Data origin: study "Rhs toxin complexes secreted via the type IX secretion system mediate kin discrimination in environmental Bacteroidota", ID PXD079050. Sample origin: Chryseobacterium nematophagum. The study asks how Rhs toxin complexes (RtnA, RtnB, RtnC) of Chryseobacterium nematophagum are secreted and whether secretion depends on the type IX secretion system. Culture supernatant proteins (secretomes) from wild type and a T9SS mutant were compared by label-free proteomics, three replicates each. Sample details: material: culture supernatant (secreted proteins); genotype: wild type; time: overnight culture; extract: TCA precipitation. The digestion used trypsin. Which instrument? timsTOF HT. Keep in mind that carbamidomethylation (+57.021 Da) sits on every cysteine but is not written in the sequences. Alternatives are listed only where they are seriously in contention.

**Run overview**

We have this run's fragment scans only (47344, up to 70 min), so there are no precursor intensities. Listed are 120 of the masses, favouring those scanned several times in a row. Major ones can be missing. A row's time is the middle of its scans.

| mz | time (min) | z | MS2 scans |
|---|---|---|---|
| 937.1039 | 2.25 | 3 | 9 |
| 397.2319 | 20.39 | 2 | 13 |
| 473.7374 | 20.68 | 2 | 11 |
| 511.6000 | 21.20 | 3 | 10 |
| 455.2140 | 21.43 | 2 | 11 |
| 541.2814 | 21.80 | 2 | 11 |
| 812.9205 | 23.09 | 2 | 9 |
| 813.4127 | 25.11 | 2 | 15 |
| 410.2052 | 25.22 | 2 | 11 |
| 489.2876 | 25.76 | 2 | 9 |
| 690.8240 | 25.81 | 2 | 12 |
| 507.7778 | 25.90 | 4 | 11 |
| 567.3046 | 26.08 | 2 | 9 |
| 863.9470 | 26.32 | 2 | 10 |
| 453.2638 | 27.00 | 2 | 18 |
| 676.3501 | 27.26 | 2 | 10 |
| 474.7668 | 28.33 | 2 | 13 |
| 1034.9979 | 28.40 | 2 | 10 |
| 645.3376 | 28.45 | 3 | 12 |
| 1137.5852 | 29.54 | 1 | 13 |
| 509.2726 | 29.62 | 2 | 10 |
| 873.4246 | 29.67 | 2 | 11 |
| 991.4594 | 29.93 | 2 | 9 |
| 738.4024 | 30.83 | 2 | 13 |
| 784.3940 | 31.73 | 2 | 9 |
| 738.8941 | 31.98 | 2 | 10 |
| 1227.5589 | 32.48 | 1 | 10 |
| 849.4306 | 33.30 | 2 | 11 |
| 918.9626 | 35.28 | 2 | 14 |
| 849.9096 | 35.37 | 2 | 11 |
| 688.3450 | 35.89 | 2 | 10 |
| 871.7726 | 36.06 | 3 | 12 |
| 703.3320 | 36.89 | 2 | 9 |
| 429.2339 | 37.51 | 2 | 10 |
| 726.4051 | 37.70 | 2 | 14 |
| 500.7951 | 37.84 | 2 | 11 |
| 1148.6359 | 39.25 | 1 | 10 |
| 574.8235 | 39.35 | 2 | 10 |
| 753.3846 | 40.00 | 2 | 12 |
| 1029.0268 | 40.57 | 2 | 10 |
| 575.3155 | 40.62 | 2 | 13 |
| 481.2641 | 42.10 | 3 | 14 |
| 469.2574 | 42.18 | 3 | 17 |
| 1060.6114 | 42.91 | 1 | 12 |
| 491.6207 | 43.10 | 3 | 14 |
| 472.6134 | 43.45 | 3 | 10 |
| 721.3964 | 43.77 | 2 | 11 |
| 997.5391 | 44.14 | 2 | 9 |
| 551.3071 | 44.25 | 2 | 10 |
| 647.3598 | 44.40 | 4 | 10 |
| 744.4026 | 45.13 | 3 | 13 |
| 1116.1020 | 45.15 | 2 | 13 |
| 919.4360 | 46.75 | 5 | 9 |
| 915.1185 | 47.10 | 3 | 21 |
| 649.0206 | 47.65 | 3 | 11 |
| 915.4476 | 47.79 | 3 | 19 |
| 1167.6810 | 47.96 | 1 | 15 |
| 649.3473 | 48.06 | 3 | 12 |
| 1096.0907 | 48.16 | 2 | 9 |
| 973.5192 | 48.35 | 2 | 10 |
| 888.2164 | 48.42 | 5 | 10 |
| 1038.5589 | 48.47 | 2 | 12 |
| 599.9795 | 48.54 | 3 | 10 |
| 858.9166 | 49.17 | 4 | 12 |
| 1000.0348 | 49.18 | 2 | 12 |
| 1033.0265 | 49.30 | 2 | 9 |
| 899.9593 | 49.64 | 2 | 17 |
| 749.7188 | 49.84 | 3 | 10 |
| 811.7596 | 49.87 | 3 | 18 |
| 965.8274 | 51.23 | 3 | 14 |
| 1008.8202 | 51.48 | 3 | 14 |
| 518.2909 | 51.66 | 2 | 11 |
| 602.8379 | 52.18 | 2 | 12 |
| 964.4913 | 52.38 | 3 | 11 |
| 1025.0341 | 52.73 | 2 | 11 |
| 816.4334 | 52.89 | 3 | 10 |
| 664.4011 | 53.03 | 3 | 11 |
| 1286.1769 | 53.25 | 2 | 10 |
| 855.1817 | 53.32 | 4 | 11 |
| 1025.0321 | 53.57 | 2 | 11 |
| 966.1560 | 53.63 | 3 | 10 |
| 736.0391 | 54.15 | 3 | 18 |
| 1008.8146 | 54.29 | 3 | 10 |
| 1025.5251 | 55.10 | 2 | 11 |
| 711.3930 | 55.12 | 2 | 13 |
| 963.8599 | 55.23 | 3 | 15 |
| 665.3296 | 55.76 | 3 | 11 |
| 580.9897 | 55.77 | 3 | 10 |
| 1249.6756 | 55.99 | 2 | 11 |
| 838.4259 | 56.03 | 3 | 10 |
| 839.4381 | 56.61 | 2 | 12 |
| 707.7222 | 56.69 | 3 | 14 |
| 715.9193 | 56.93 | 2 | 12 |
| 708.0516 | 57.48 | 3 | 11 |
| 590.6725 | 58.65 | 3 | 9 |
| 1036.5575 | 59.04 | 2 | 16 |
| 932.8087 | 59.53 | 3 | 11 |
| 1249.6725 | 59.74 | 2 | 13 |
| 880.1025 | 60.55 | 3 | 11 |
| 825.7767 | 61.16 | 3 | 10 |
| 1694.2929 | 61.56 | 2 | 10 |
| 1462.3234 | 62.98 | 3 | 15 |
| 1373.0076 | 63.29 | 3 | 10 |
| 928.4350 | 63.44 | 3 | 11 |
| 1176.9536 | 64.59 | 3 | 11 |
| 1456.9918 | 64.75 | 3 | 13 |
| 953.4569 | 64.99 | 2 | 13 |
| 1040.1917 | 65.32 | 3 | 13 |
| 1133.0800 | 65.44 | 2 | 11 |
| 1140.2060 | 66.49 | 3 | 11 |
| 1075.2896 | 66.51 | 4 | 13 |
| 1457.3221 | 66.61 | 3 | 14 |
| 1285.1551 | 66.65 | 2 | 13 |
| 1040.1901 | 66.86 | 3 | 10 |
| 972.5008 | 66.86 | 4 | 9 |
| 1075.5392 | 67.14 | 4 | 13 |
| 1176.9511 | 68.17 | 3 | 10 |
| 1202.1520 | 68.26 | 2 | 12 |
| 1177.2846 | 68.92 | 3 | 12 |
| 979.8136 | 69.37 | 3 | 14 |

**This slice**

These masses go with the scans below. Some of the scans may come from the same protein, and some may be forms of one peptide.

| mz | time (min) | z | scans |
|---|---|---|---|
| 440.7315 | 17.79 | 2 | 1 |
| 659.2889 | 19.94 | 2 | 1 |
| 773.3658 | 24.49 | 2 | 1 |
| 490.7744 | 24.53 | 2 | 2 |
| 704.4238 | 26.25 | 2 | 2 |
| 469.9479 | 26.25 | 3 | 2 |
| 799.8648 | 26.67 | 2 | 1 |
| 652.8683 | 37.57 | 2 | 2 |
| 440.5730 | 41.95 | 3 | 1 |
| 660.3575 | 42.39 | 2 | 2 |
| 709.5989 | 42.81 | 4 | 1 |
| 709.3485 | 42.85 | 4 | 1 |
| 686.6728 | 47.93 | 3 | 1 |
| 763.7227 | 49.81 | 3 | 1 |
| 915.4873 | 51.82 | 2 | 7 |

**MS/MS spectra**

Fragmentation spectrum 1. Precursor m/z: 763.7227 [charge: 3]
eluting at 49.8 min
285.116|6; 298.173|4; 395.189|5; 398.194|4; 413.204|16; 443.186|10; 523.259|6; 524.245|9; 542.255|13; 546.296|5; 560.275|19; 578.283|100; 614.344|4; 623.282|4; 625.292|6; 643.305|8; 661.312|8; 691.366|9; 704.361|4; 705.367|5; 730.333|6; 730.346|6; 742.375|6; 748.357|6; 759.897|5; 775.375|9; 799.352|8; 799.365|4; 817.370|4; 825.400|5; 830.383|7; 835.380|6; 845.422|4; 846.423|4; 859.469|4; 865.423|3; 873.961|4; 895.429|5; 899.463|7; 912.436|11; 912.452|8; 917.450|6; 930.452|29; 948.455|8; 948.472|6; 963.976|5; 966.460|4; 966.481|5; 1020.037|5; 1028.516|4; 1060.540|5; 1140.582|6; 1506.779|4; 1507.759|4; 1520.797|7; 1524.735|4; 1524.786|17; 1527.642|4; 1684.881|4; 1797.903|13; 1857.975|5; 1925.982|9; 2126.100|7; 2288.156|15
Annotation:
- 546.296: y5
- 704.361: y13++
- 865.423: b7-NH3
- 899.463: y16++
- 1020.037: y18++
- 1060.540: y10
- 1520.797: y14
- 1797.903: y16
- 1925.982: y17
- 2126.100: y19
Proposed peptide: YSLQNYLYAIEASNIAGKDR
Estimated confidence: strong, 90%
Protein: Uncharacterized protein (D1631_00955, A0A3M7TBB9)

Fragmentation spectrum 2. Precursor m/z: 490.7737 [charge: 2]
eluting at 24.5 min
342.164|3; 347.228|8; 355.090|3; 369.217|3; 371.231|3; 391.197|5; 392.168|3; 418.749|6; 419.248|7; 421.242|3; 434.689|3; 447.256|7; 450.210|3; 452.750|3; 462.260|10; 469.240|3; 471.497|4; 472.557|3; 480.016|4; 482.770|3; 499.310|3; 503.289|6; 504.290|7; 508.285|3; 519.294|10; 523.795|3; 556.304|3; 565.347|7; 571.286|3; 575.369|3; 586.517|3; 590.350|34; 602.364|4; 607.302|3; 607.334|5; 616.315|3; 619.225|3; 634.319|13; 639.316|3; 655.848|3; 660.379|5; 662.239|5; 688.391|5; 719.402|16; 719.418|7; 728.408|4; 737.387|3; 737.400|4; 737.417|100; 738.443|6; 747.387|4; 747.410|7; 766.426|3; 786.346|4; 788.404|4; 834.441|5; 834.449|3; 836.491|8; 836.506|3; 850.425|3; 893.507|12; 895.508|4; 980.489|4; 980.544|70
Annotation:
- 347.228: y3
- 369.217: y6++
- 391.197: b4
- 418.749: y7++
- 447.256: y8++
- 462.260: y4
- 519.294: b5
- 590.350: y5
- 616.315: b6-H2O
- 634.319: b6
- 719.402: y6-H2O
- 737.417: y6
- 747.410: b7
- 834.441: b8
- 836.491: y7
- 893.507: y8
- 980.544: precursor
Proposed peptide: SGVFKDLSK
Estimated confidence: very strong, 99%
Protein: GLPGLI family protein (D1632_01950, A0A3M7LDD4)

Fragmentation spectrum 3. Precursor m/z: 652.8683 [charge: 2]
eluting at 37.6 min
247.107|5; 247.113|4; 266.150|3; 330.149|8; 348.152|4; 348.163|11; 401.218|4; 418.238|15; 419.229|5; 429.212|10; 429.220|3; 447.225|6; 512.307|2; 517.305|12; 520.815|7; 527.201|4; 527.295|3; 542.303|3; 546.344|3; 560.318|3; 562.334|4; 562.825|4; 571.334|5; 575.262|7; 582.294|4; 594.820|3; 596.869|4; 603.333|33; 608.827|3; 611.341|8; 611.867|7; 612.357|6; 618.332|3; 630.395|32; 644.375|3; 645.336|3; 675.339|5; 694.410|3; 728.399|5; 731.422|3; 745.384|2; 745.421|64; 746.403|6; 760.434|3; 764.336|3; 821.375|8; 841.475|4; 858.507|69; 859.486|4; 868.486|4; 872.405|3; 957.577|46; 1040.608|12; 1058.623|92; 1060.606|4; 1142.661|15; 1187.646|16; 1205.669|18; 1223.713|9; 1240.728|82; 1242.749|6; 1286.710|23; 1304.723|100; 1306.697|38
Annotation:
- 247.113: b2
- 330.149: b3-H2O
- 348.163: b3
- 401.218: y3-NH3
- 418.238: y3
- 429.220: b4-H2O
- 447.225: b4
- 517.305: y4
- 520.815: y9-H2O++
- 542.303: b5-H2O
- 560.318: b5
- 571.334: y10-CH4SO++
- 594.820: y10-NH3++
- 603.333: y10++
- 611.341: b6-CH4SO
- 630.395: y5
- 675.339: b6
- 728.399: y6-NH3
- 745.421: y6
- 841.475: y7-NH3
- 858.507: y7
- 957.577: y8
- 1040.608: y9-H2O
- 1058.623: y9
- 1187.646: y10-H2O
- 1205.669: y10
- 1304.723: precursor
Proposed peptide: VM[+15.9949]TVLDIVKDR
Estimated confidence: very strong, 99%
Protein: GLPGLI family protein (D1632_01950, A0A3M7LDD4)

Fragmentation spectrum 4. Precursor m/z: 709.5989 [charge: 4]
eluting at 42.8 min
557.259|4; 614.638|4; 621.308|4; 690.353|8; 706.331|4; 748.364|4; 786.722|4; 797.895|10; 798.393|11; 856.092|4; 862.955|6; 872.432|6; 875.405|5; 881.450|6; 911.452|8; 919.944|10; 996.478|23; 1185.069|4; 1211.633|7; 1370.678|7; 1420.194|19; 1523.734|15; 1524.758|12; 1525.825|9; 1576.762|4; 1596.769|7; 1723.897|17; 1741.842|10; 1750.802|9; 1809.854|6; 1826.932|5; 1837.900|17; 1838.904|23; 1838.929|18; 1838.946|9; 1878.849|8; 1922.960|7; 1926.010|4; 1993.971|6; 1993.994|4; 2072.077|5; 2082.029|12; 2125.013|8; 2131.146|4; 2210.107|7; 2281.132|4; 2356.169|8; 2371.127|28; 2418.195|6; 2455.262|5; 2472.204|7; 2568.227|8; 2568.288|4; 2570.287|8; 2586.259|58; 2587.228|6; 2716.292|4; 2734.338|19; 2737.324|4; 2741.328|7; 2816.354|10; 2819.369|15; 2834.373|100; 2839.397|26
Annotation:
- 797.895: y14++
- 798.393: y14++ 13C
- 881.450: b7
- 911.452: y16-NH3++
- 919.944: y16++
- 996.478: b8
- 1523.734: y13
- 1576.762: y14-H2O
- 1741.842: y15
- 1838.904: y16
- 2082.029: y18
- 2210.107: y19
- 2371.127: b20
- 2472.204: y21
- 2568.227: y22-H2O
- 2586.259: y22
- 2716.292: y23-NH3
- 2834.373: precursor
Proposed peptide: TFNDFKKDPFATVRPMMTQDVMSK via the M+1 peak
Estimated confidence: strong, 90%
Protein: GLPGLI family protein (D1632_01950, A0A3M7LDD4)

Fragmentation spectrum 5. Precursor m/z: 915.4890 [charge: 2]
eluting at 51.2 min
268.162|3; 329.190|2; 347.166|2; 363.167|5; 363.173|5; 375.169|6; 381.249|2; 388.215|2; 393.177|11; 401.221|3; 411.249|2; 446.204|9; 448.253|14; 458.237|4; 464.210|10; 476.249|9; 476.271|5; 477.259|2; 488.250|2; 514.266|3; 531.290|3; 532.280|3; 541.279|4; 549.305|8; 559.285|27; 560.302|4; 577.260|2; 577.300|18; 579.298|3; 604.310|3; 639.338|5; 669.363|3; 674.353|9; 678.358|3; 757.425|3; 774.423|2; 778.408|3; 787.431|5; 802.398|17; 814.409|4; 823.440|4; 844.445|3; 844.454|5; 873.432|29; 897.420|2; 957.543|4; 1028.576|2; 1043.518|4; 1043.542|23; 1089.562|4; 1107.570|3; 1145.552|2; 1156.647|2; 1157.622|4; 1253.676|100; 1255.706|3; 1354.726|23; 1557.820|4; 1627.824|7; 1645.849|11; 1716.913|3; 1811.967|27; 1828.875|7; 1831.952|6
Annotation:
- 363.167: internal-ASGF
- 381.249: internal-PLGI
- 393.177: internal-SGFT
- 448.253: a5
- 458.237: b5-H2O
- 476.249: b5
- 476.271: y4
- 549.305: a6
- 559.285: b6-H2O
- 577.300: b6
- 639.338: y5
- 669.363: y12-NH3++
- 674.353: b7
- 787.431: b8
- 802.398: y6
- 814.409: y15-H2O++
- 823.440: y15++
- 844.454: b9
- 873.432: y7
- 957.543: b10
- 1028.576: b11
- 1043.542: y9
- 1156.647: y10
- 1253.676: y11
- 1354.726: b13
- 1627.824: y15-H2O
- 1645.849: y15
- 1716.913: y16
Proposed peptide: IASGFTPLGIAYYETVK
Estimated confidence: very strong, 99%
Protein: GLPGLI family protein (D1632_01950, A0A3M7LDD4)

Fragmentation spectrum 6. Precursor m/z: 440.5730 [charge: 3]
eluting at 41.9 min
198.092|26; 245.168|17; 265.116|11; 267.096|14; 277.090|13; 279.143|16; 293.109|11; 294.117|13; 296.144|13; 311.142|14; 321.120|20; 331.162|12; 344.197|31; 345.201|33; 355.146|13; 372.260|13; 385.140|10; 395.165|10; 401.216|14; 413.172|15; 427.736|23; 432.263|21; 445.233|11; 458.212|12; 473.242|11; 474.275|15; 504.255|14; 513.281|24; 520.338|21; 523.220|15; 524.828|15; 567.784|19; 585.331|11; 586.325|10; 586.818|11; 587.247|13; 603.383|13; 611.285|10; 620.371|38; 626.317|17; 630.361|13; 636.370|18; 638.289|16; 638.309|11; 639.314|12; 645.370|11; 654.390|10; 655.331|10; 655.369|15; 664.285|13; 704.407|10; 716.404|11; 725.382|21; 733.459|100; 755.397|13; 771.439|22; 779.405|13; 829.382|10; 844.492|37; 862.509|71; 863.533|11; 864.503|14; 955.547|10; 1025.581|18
Annotation:
- 372.260: y3
- 458.212: b3
- 513.281: y8++
- 586.818: y9++
- 587.247: b4
- 620.371: y5
- 733.459: y6
- 844.492: y7-H2O
- 862.509: y7
- 1025.581: y8
Proposed peptide: FFYELTFKPK
Estimated confidence: very strong, 99%
Protein: GLPGLI family protein (D1632_01950, A0A3M7LDD4)

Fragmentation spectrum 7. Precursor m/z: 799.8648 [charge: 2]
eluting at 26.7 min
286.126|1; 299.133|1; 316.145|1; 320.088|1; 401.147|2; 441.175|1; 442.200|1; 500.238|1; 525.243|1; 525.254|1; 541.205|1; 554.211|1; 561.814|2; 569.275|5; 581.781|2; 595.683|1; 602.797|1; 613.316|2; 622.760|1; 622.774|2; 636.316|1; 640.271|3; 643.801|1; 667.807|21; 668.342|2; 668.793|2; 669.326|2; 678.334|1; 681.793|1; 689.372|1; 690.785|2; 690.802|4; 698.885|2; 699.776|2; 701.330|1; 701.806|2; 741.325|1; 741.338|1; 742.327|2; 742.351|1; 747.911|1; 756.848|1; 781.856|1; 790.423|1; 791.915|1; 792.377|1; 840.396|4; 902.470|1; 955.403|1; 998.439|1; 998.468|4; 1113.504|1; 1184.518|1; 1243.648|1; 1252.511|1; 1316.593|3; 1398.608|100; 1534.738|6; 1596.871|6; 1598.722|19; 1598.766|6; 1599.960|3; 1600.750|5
Annotation:
- 401.147: internal-PGMD
- 569.275: y4
- 622.774: y11++
- 640.271: b7-H2O
- 690.802: y13-H2O++
- 741.325: y6
- 840.396: y7
- 998.468: y9
- 1113.504: y10
- 1398.608: y13
- 1598.722: precursor
Proposed peptide: SIPGMDGTVGDM[+15.9949]M[+15.9949]KK
Estimated confidence: very strong, 99%
Protein: GLPGLI family protein (D1632_01950, A0A3M7LDD4)

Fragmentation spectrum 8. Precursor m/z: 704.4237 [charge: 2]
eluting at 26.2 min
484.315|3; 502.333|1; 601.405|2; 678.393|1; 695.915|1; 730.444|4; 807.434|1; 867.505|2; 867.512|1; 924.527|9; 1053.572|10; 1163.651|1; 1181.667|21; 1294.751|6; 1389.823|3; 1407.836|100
Annotation:
- 484.315: b4
- 502.333: y4
- 601.405: y5
- 678.393: b6
- 695.915: precursor-NH3++
- 730.444: y6
- 807.434: b7
- 867.505: y7
- 924.527: y8
- 1053.572: y9
- 1163.651: y10-H2O
- 1181.667: y10
- 1294.751: y11
- 1407.836: precursor
Proposed peptide: LLKEGHEVILTR
Estimated confidence: very strong, 99%
Protein: Response regulator (D1632_14230, A0A3M7LB39)

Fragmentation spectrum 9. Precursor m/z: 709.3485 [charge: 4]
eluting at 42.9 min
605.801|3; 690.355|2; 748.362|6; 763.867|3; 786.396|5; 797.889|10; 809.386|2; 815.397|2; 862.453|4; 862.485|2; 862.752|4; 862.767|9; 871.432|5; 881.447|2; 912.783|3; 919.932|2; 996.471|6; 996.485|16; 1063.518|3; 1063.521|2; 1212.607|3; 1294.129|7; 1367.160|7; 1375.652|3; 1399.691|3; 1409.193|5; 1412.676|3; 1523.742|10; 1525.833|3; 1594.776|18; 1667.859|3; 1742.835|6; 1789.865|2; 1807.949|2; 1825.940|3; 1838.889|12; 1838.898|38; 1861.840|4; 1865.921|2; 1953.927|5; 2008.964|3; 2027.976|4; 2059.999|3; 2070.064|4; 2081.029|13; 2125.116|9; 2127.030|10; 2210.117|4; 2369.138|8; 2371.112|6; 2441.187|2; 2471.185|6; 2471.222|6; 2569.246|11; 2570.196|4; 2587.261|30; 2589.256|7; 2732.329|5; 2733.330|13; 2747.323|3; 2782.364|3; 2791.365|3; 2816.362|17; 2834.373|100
Annotation:
- 786.396: y20+++
- 797.889: y14++
- 862.752: y22+++
- 871.432: y15++
- 881.447: b7
- 996.485: b8
- 1367.160: y23++
- 1412.676: b12
- 1523.742: y13
- 1594.776: y14
- 1667.859: b14
- 1838.898: y16
- 1953.927: y17
- 2008.964: b17-H2O
- 2210.117: y19
- 2371.112: b20
- 2569.246: y22-NH3
- 2733.330: y23
- 2834.373: precursor
Proposed peptide: TFNDFKKDPFATVRPMMTQDVMSK
Estimated confidence: very strong, 99%
Protein: GLPGLI family protein (D1632_01950, A0A3M7LDD4)

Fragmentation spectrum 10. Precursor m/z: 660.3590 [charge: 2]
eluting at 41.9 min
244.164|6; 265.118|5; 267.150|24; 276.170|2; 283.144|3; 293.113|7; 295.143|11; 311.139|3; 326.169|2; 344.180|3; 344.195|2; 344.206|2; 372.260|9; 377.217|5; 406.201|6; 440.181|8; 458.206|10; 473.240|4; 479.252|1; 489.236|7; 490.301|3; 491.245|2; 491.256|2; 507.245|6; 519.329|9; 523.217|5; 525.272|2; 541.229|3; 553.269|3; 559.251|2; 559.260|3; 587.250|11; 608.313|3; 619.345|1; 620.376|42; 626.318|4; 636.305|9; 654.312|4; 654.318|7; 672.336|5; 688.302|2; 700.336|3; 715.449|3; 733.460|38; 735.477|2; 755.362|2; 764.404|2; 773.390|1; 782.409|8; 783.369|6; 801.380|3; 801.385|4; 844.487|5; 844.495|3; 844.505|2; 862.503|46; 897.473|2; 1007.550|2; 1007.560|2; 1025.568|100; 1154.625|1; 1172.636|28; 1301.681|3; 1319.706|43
The same neutral mass as scan 6, at another charge and at about the same time. Shared peaks include that scan's b3, b4, y3, y5, y6, y7 and y8.
Annotation:
- 244.164: y2
- 265.118: internal-YE-CO
- 267.150: a2
- 276.170: internal-FK
- 283.144: internal-FY-CO
- 293.113: internal-YE
- 295.143: b2
- 311.139: internal-FY
- 326.169: internal-ELT-H2O
- 344.180: internal-ELT
- 372.260: y3
- 377.217: internal-TFK
- 440.181: internal-FYE
- 458.206: b3
- 490.301: internal-LTFK
- 507.245: internal-YELT
- 519.329: y4
- 553.269: internal-FYEL
- 559.251: a4
- 587.250: b4
- 620.376: y5
- 672.336: a5
- 700.336: b5
- 715.449: y6-H2O
- 733.460: y6
- 773.390: a6
- 783.369: b6-H2O
- 801.380: b6
- 844.495: y7-H2O
- 862.503: y7
- 1007.560: y8-H2O
- 1025.568: y8
- 1154.625: y9-H2O
- 1172.636: y9
- 1319.706: precursor
Proposed peptide: FFYELTFKPK
Estimated confidence: very strong, 99%
Protein: GLPGLI family protein (D1632_01950, A0A3M7LDD4)

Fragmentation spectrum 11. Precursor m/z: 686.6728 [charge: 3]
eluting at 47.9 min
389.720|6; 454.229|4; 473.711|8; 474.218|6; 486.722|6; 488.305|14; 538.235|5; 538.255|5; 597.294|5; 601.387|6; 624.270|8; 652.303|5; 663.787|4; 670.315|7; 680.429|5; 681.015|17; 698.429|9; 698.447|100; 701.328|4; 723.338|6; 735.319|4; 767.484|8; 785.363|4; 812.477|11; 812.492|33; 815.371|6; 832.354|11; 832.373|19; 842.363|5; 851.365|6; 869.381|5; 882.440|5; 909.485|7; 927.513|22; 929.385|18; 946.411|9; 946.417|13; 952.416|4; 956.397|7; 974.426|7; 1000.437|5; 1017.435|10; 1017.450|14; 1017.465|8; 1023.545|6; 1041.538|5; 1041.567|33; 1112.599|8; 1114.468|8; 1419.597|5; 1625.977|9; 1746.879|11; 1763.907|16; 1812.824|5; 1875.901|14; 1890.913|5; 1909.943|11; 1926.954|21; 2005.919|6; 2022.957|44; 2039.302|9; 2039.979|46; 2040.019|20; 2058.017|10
Annotation:
- 454.229: internal-NPIE
- 473.711: b7++
- 488.305: y4
- 538.235: b4
- 601.387: y5
- 680.429: y6-H2O
- 698.447: y6
- 812.492: y7
- 832.373: b6
- 882.440: y15++
- 927.513: y8
- 929.385: b7-NH3
- 946.411: b7
- 1000.437: b8-NH3
- 1017.450: b8
- 1023.545: y9-H2O
- 1041.567: y9
- 1112.599: y10
- 1114.468: b9-NH3
- 1746.879: y15-NH3
- 1763.907: y15
- 1812.824: b15
- 1909.943: y16-NH3
- 1926.954: y16
Proposed peptide: MYKDFFNANDNPIELVK
Estimated confidence: very strong, 99%
Protein: GLPGLI family protein (D1632_01950, A0A3M7LDD4)

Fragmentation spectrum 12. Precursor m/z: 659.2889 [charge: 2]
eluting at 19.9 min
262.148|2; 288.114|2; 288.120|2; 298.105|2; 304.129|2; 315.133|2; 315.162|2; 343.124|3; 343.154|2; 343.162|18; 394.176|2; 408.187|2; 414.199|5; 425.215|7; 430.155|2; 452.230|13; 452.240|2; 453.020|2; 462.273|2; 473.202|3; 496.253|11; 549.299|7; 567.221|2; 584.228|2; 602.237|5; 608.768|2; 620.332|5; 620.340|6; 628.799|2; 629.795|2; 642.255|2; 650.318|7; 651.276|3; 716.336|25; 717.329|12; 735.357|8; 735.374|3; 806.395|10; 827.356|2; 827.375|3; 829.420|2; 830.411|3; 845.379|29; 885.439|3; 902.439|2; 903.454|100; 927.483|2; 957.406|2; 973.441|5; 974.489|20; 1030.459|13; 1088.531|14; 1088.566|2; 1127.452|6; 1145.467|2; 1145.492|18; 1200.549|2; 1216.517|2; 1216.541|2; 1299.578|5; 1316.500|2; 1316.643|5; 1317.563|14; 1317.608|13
Annotation:
- 262.148: y2
- 288.120: b3
- 315.133: internal-GQE
- 408.187: y3-NH3
- 425.215: y3
- 430.155: internal-DGQE
- 473.202: b5
- 496.253: y4
- 584.228: b6-H2O
- 602.237: b6
- 608.768: y11++
- 716.336: y6
- 827.375: y7-H2O
- 845.379: y7
- 973.441: y8
- 1030.459: y9
- 1145.492: y10
- 1216.517: y11
Proposed peptide: TADGQEGYAYSR
Estimated confidence: very strong, 99%
Protein: SH3 domain-containing protein (D1631_07305, A0A3M7TE11)

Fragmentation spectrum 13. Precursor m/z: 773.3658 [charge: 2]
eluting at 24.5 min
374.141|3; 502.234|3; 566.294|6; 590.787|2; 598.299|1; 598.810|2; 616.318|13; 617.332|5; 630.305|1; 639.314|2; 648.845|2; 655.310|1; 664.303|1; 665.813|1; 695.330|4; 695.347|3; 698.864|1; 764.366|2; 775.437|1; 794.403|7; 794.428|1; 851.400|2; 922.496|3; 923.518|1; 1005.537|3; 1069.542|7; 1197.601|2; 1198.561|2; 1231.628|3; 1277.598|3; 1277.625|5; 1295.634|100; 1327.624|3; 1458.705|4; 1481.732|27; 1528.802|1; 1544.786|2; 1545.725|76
Annotation:
- 374.141: internal-PEM[+15.9949]
- 502.234: internal-PEM[+15.9949]K
- 566.294: y4
- 590.787: y9-H2O++
- 639.314: y10-H2O++
- 695.330: y5
- 764.366: precursor-H2O++
- 794.403: y6
- 851.400: b7
- 922.496: y7
- 1005.537: y8-CH4SO
- 1069.542: y8
- 1198.561: y9
- 1231.628: y10-CH4SO
- 1277.625: y10-H2O
- 1295.634: y10
- 1458.705: y11
- 1545.725: precursor
Proposed peptide: SYPEM[+15.9949]KVEYVER
Estimated confidence: very strong, 99%
Protein: GLPGLI family protein (D1632_01950, A0A3M7LDD4)

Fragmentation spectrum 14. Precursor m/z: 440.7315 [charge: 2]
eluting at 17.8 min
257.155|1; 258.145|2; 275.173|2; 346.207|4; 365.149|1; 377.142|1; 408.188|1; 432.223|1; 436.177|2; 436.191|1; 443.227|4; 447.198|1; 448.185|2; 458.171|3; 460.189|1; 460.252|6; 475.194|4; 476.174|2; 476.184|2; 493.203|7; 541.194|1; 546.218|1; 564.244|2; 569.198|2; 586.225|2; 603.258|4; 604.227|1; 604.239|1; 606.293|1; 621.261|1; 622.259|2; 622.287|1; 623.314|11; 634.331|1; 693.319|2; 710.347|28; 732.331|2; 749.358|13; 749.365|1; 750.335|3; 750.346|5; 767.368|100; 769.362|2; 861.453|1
Annotation:
- 258.145: b3
- 275.173: y2
- 346.207: y3
- 443.227: y4-NH3
- 460.252: y4
- 606.293: b6
- 623.314: y5
- 693.319: y6-NH3
- 710.347: y6
- 749.358: y7-H2O
- 750.346: y7-NH3
- 767.368: y7
Proposed peptide: IGSYNAQK
Estimated confidence: very strong, 99%
Protein: GLPGLI family protein (D1632_01950, A0A3M7LDD4)

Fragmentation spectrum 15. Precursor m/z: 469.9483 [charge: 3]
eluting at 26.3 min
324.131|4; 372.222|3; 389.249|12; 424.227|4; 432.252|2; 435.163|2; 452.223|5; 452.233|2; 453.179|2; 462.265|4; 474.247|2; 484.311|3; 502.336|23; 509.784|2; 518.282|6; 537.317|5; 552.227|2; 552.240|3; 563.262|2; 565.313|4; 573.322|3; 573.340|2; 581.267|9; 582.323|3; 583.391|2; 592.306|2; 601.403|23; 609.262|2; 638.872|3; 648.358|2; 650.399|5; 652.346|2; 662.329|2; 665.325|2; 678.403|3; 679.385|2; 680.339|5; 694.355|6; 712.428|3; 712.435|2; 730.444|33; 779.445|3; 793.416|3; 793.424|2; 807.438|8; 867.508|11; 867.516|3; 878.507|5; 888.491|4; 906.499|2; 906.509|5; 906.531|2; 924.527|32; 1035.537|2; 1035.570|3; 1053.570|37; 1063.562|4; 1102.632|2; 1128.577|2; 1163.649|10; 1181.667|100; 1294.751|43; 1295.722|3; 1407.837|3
The same neutral mass as scan 8, at another charge and at about the same time. Shared peaks include scan 8's y4, y5, y6, y7, y8, y9, y10 and y11.
Annotation:
- 324.131: internal-EGH
- 372.222: y3-NH3
- 389.249: y3
- 432.252: y11+++
- 452.223: internal-KEGH
- 484.311: b4
- 502.336: y4
- 518.282: y9-H2O++
- 583.391: y5-H2O
- 601.403: y5
- 638.872: y11-H2O++
- 712.435: y6-H2O
- 730.444: y6
- 779.445: a7
- 807.438: b7
- 867.508: y7
- 878.507: a8
- 888.491: b8-H2O
- 906.509: b8
- 924.527: y8
- 1035.570: y9-H2O
- 1053.570: y9
- 1163.649: y10-H2O
- 1181.667: y10
- 1294.751: y11
- 1407.837: precursor
Proposed peptide: LLKEGHEVILTR
Estimated confidence: very strong, 99%
Protein: Response regulator (D1632_14230, A0A3M7LB39)

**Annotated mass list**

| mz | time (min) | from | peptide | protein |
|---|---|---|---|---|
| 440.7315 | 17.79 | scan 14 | IGSYNAQK | GLPGLI family protein (A0A3M7LDD4) |
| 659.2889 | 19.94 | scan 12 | TADGQEGYAYSR | SH3 domain-containing protein (A0A3M7TE11) |
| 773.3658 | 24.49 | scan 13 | SYPEM[+15.9949]KVEYVER | GLPGLI family protein (A0A3M7LDD4) |
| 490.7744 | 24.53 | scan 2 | SGVFKDLSK | GLPGLI family protein (A0A3M7LDD4) |
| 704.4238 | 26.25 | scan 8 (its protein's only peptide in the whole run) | LLKEGHEVILTR | Response regulator (A0A3M7LB39) (rests on one peptide) |
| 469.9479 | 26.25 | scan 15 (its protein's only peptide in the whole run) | LLKEGHEVILTR | Response regulator (A0A3M7LB39) (rests on one peptide) |
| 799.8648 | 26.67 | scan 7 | SIPGMDGTVGDM[+15.9949]M[+15.9949]KK | GLPGLI family protein (A0A3M7LDD4) |
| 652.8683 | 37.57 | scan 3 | VM[+15.9949]TVLDIVKDR | GLPGLI family protein (A0A3M7LDD4) |
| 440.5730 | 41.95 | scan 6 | FFYELTFKPK | GLPGLI family protein (A0A3M7LDD4) |
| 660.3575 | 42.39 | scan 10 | FFYELTFKPK | GLPGLI family protein (A0A3M7LDD4) |
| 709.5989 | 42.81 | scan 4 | TFNDFKKDPFATVRPMMTQDVMSK via the M+1 peak | GLPGLI family protein (A0A3M7LDD4) |
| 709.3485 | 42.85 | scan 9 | TFNDFKKDPFATVRPMMTQDVMSK | GLPGLI family protein (A0A3M7LDD4) |
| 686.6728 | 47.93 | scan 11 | MYKDFFNANDNPIELVK | GLPGLI family protein (A0A3M7LDD4) |
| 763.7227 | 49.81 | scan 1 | YSLQNYLYAIEASNIAGKDR | Uncharacterized protein (A0A3M7TBB9) |
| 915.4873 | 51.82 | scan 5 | IASGFTPLGIAYYETVK | GLPGLI family protein (A0A3M7LDD4) |

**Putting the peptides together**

- Scans 2, 3, 4, 5, 6, 7, 9, 10, 11, 13 and 14: 9 peptides of GLPGLI family protein (D1632_01950, A0A3M7LDD4). These scans cover residues 30-39, 48-58, 83-91, 105-133, 145-152, 236-274 and 278-294 of its 298 residues.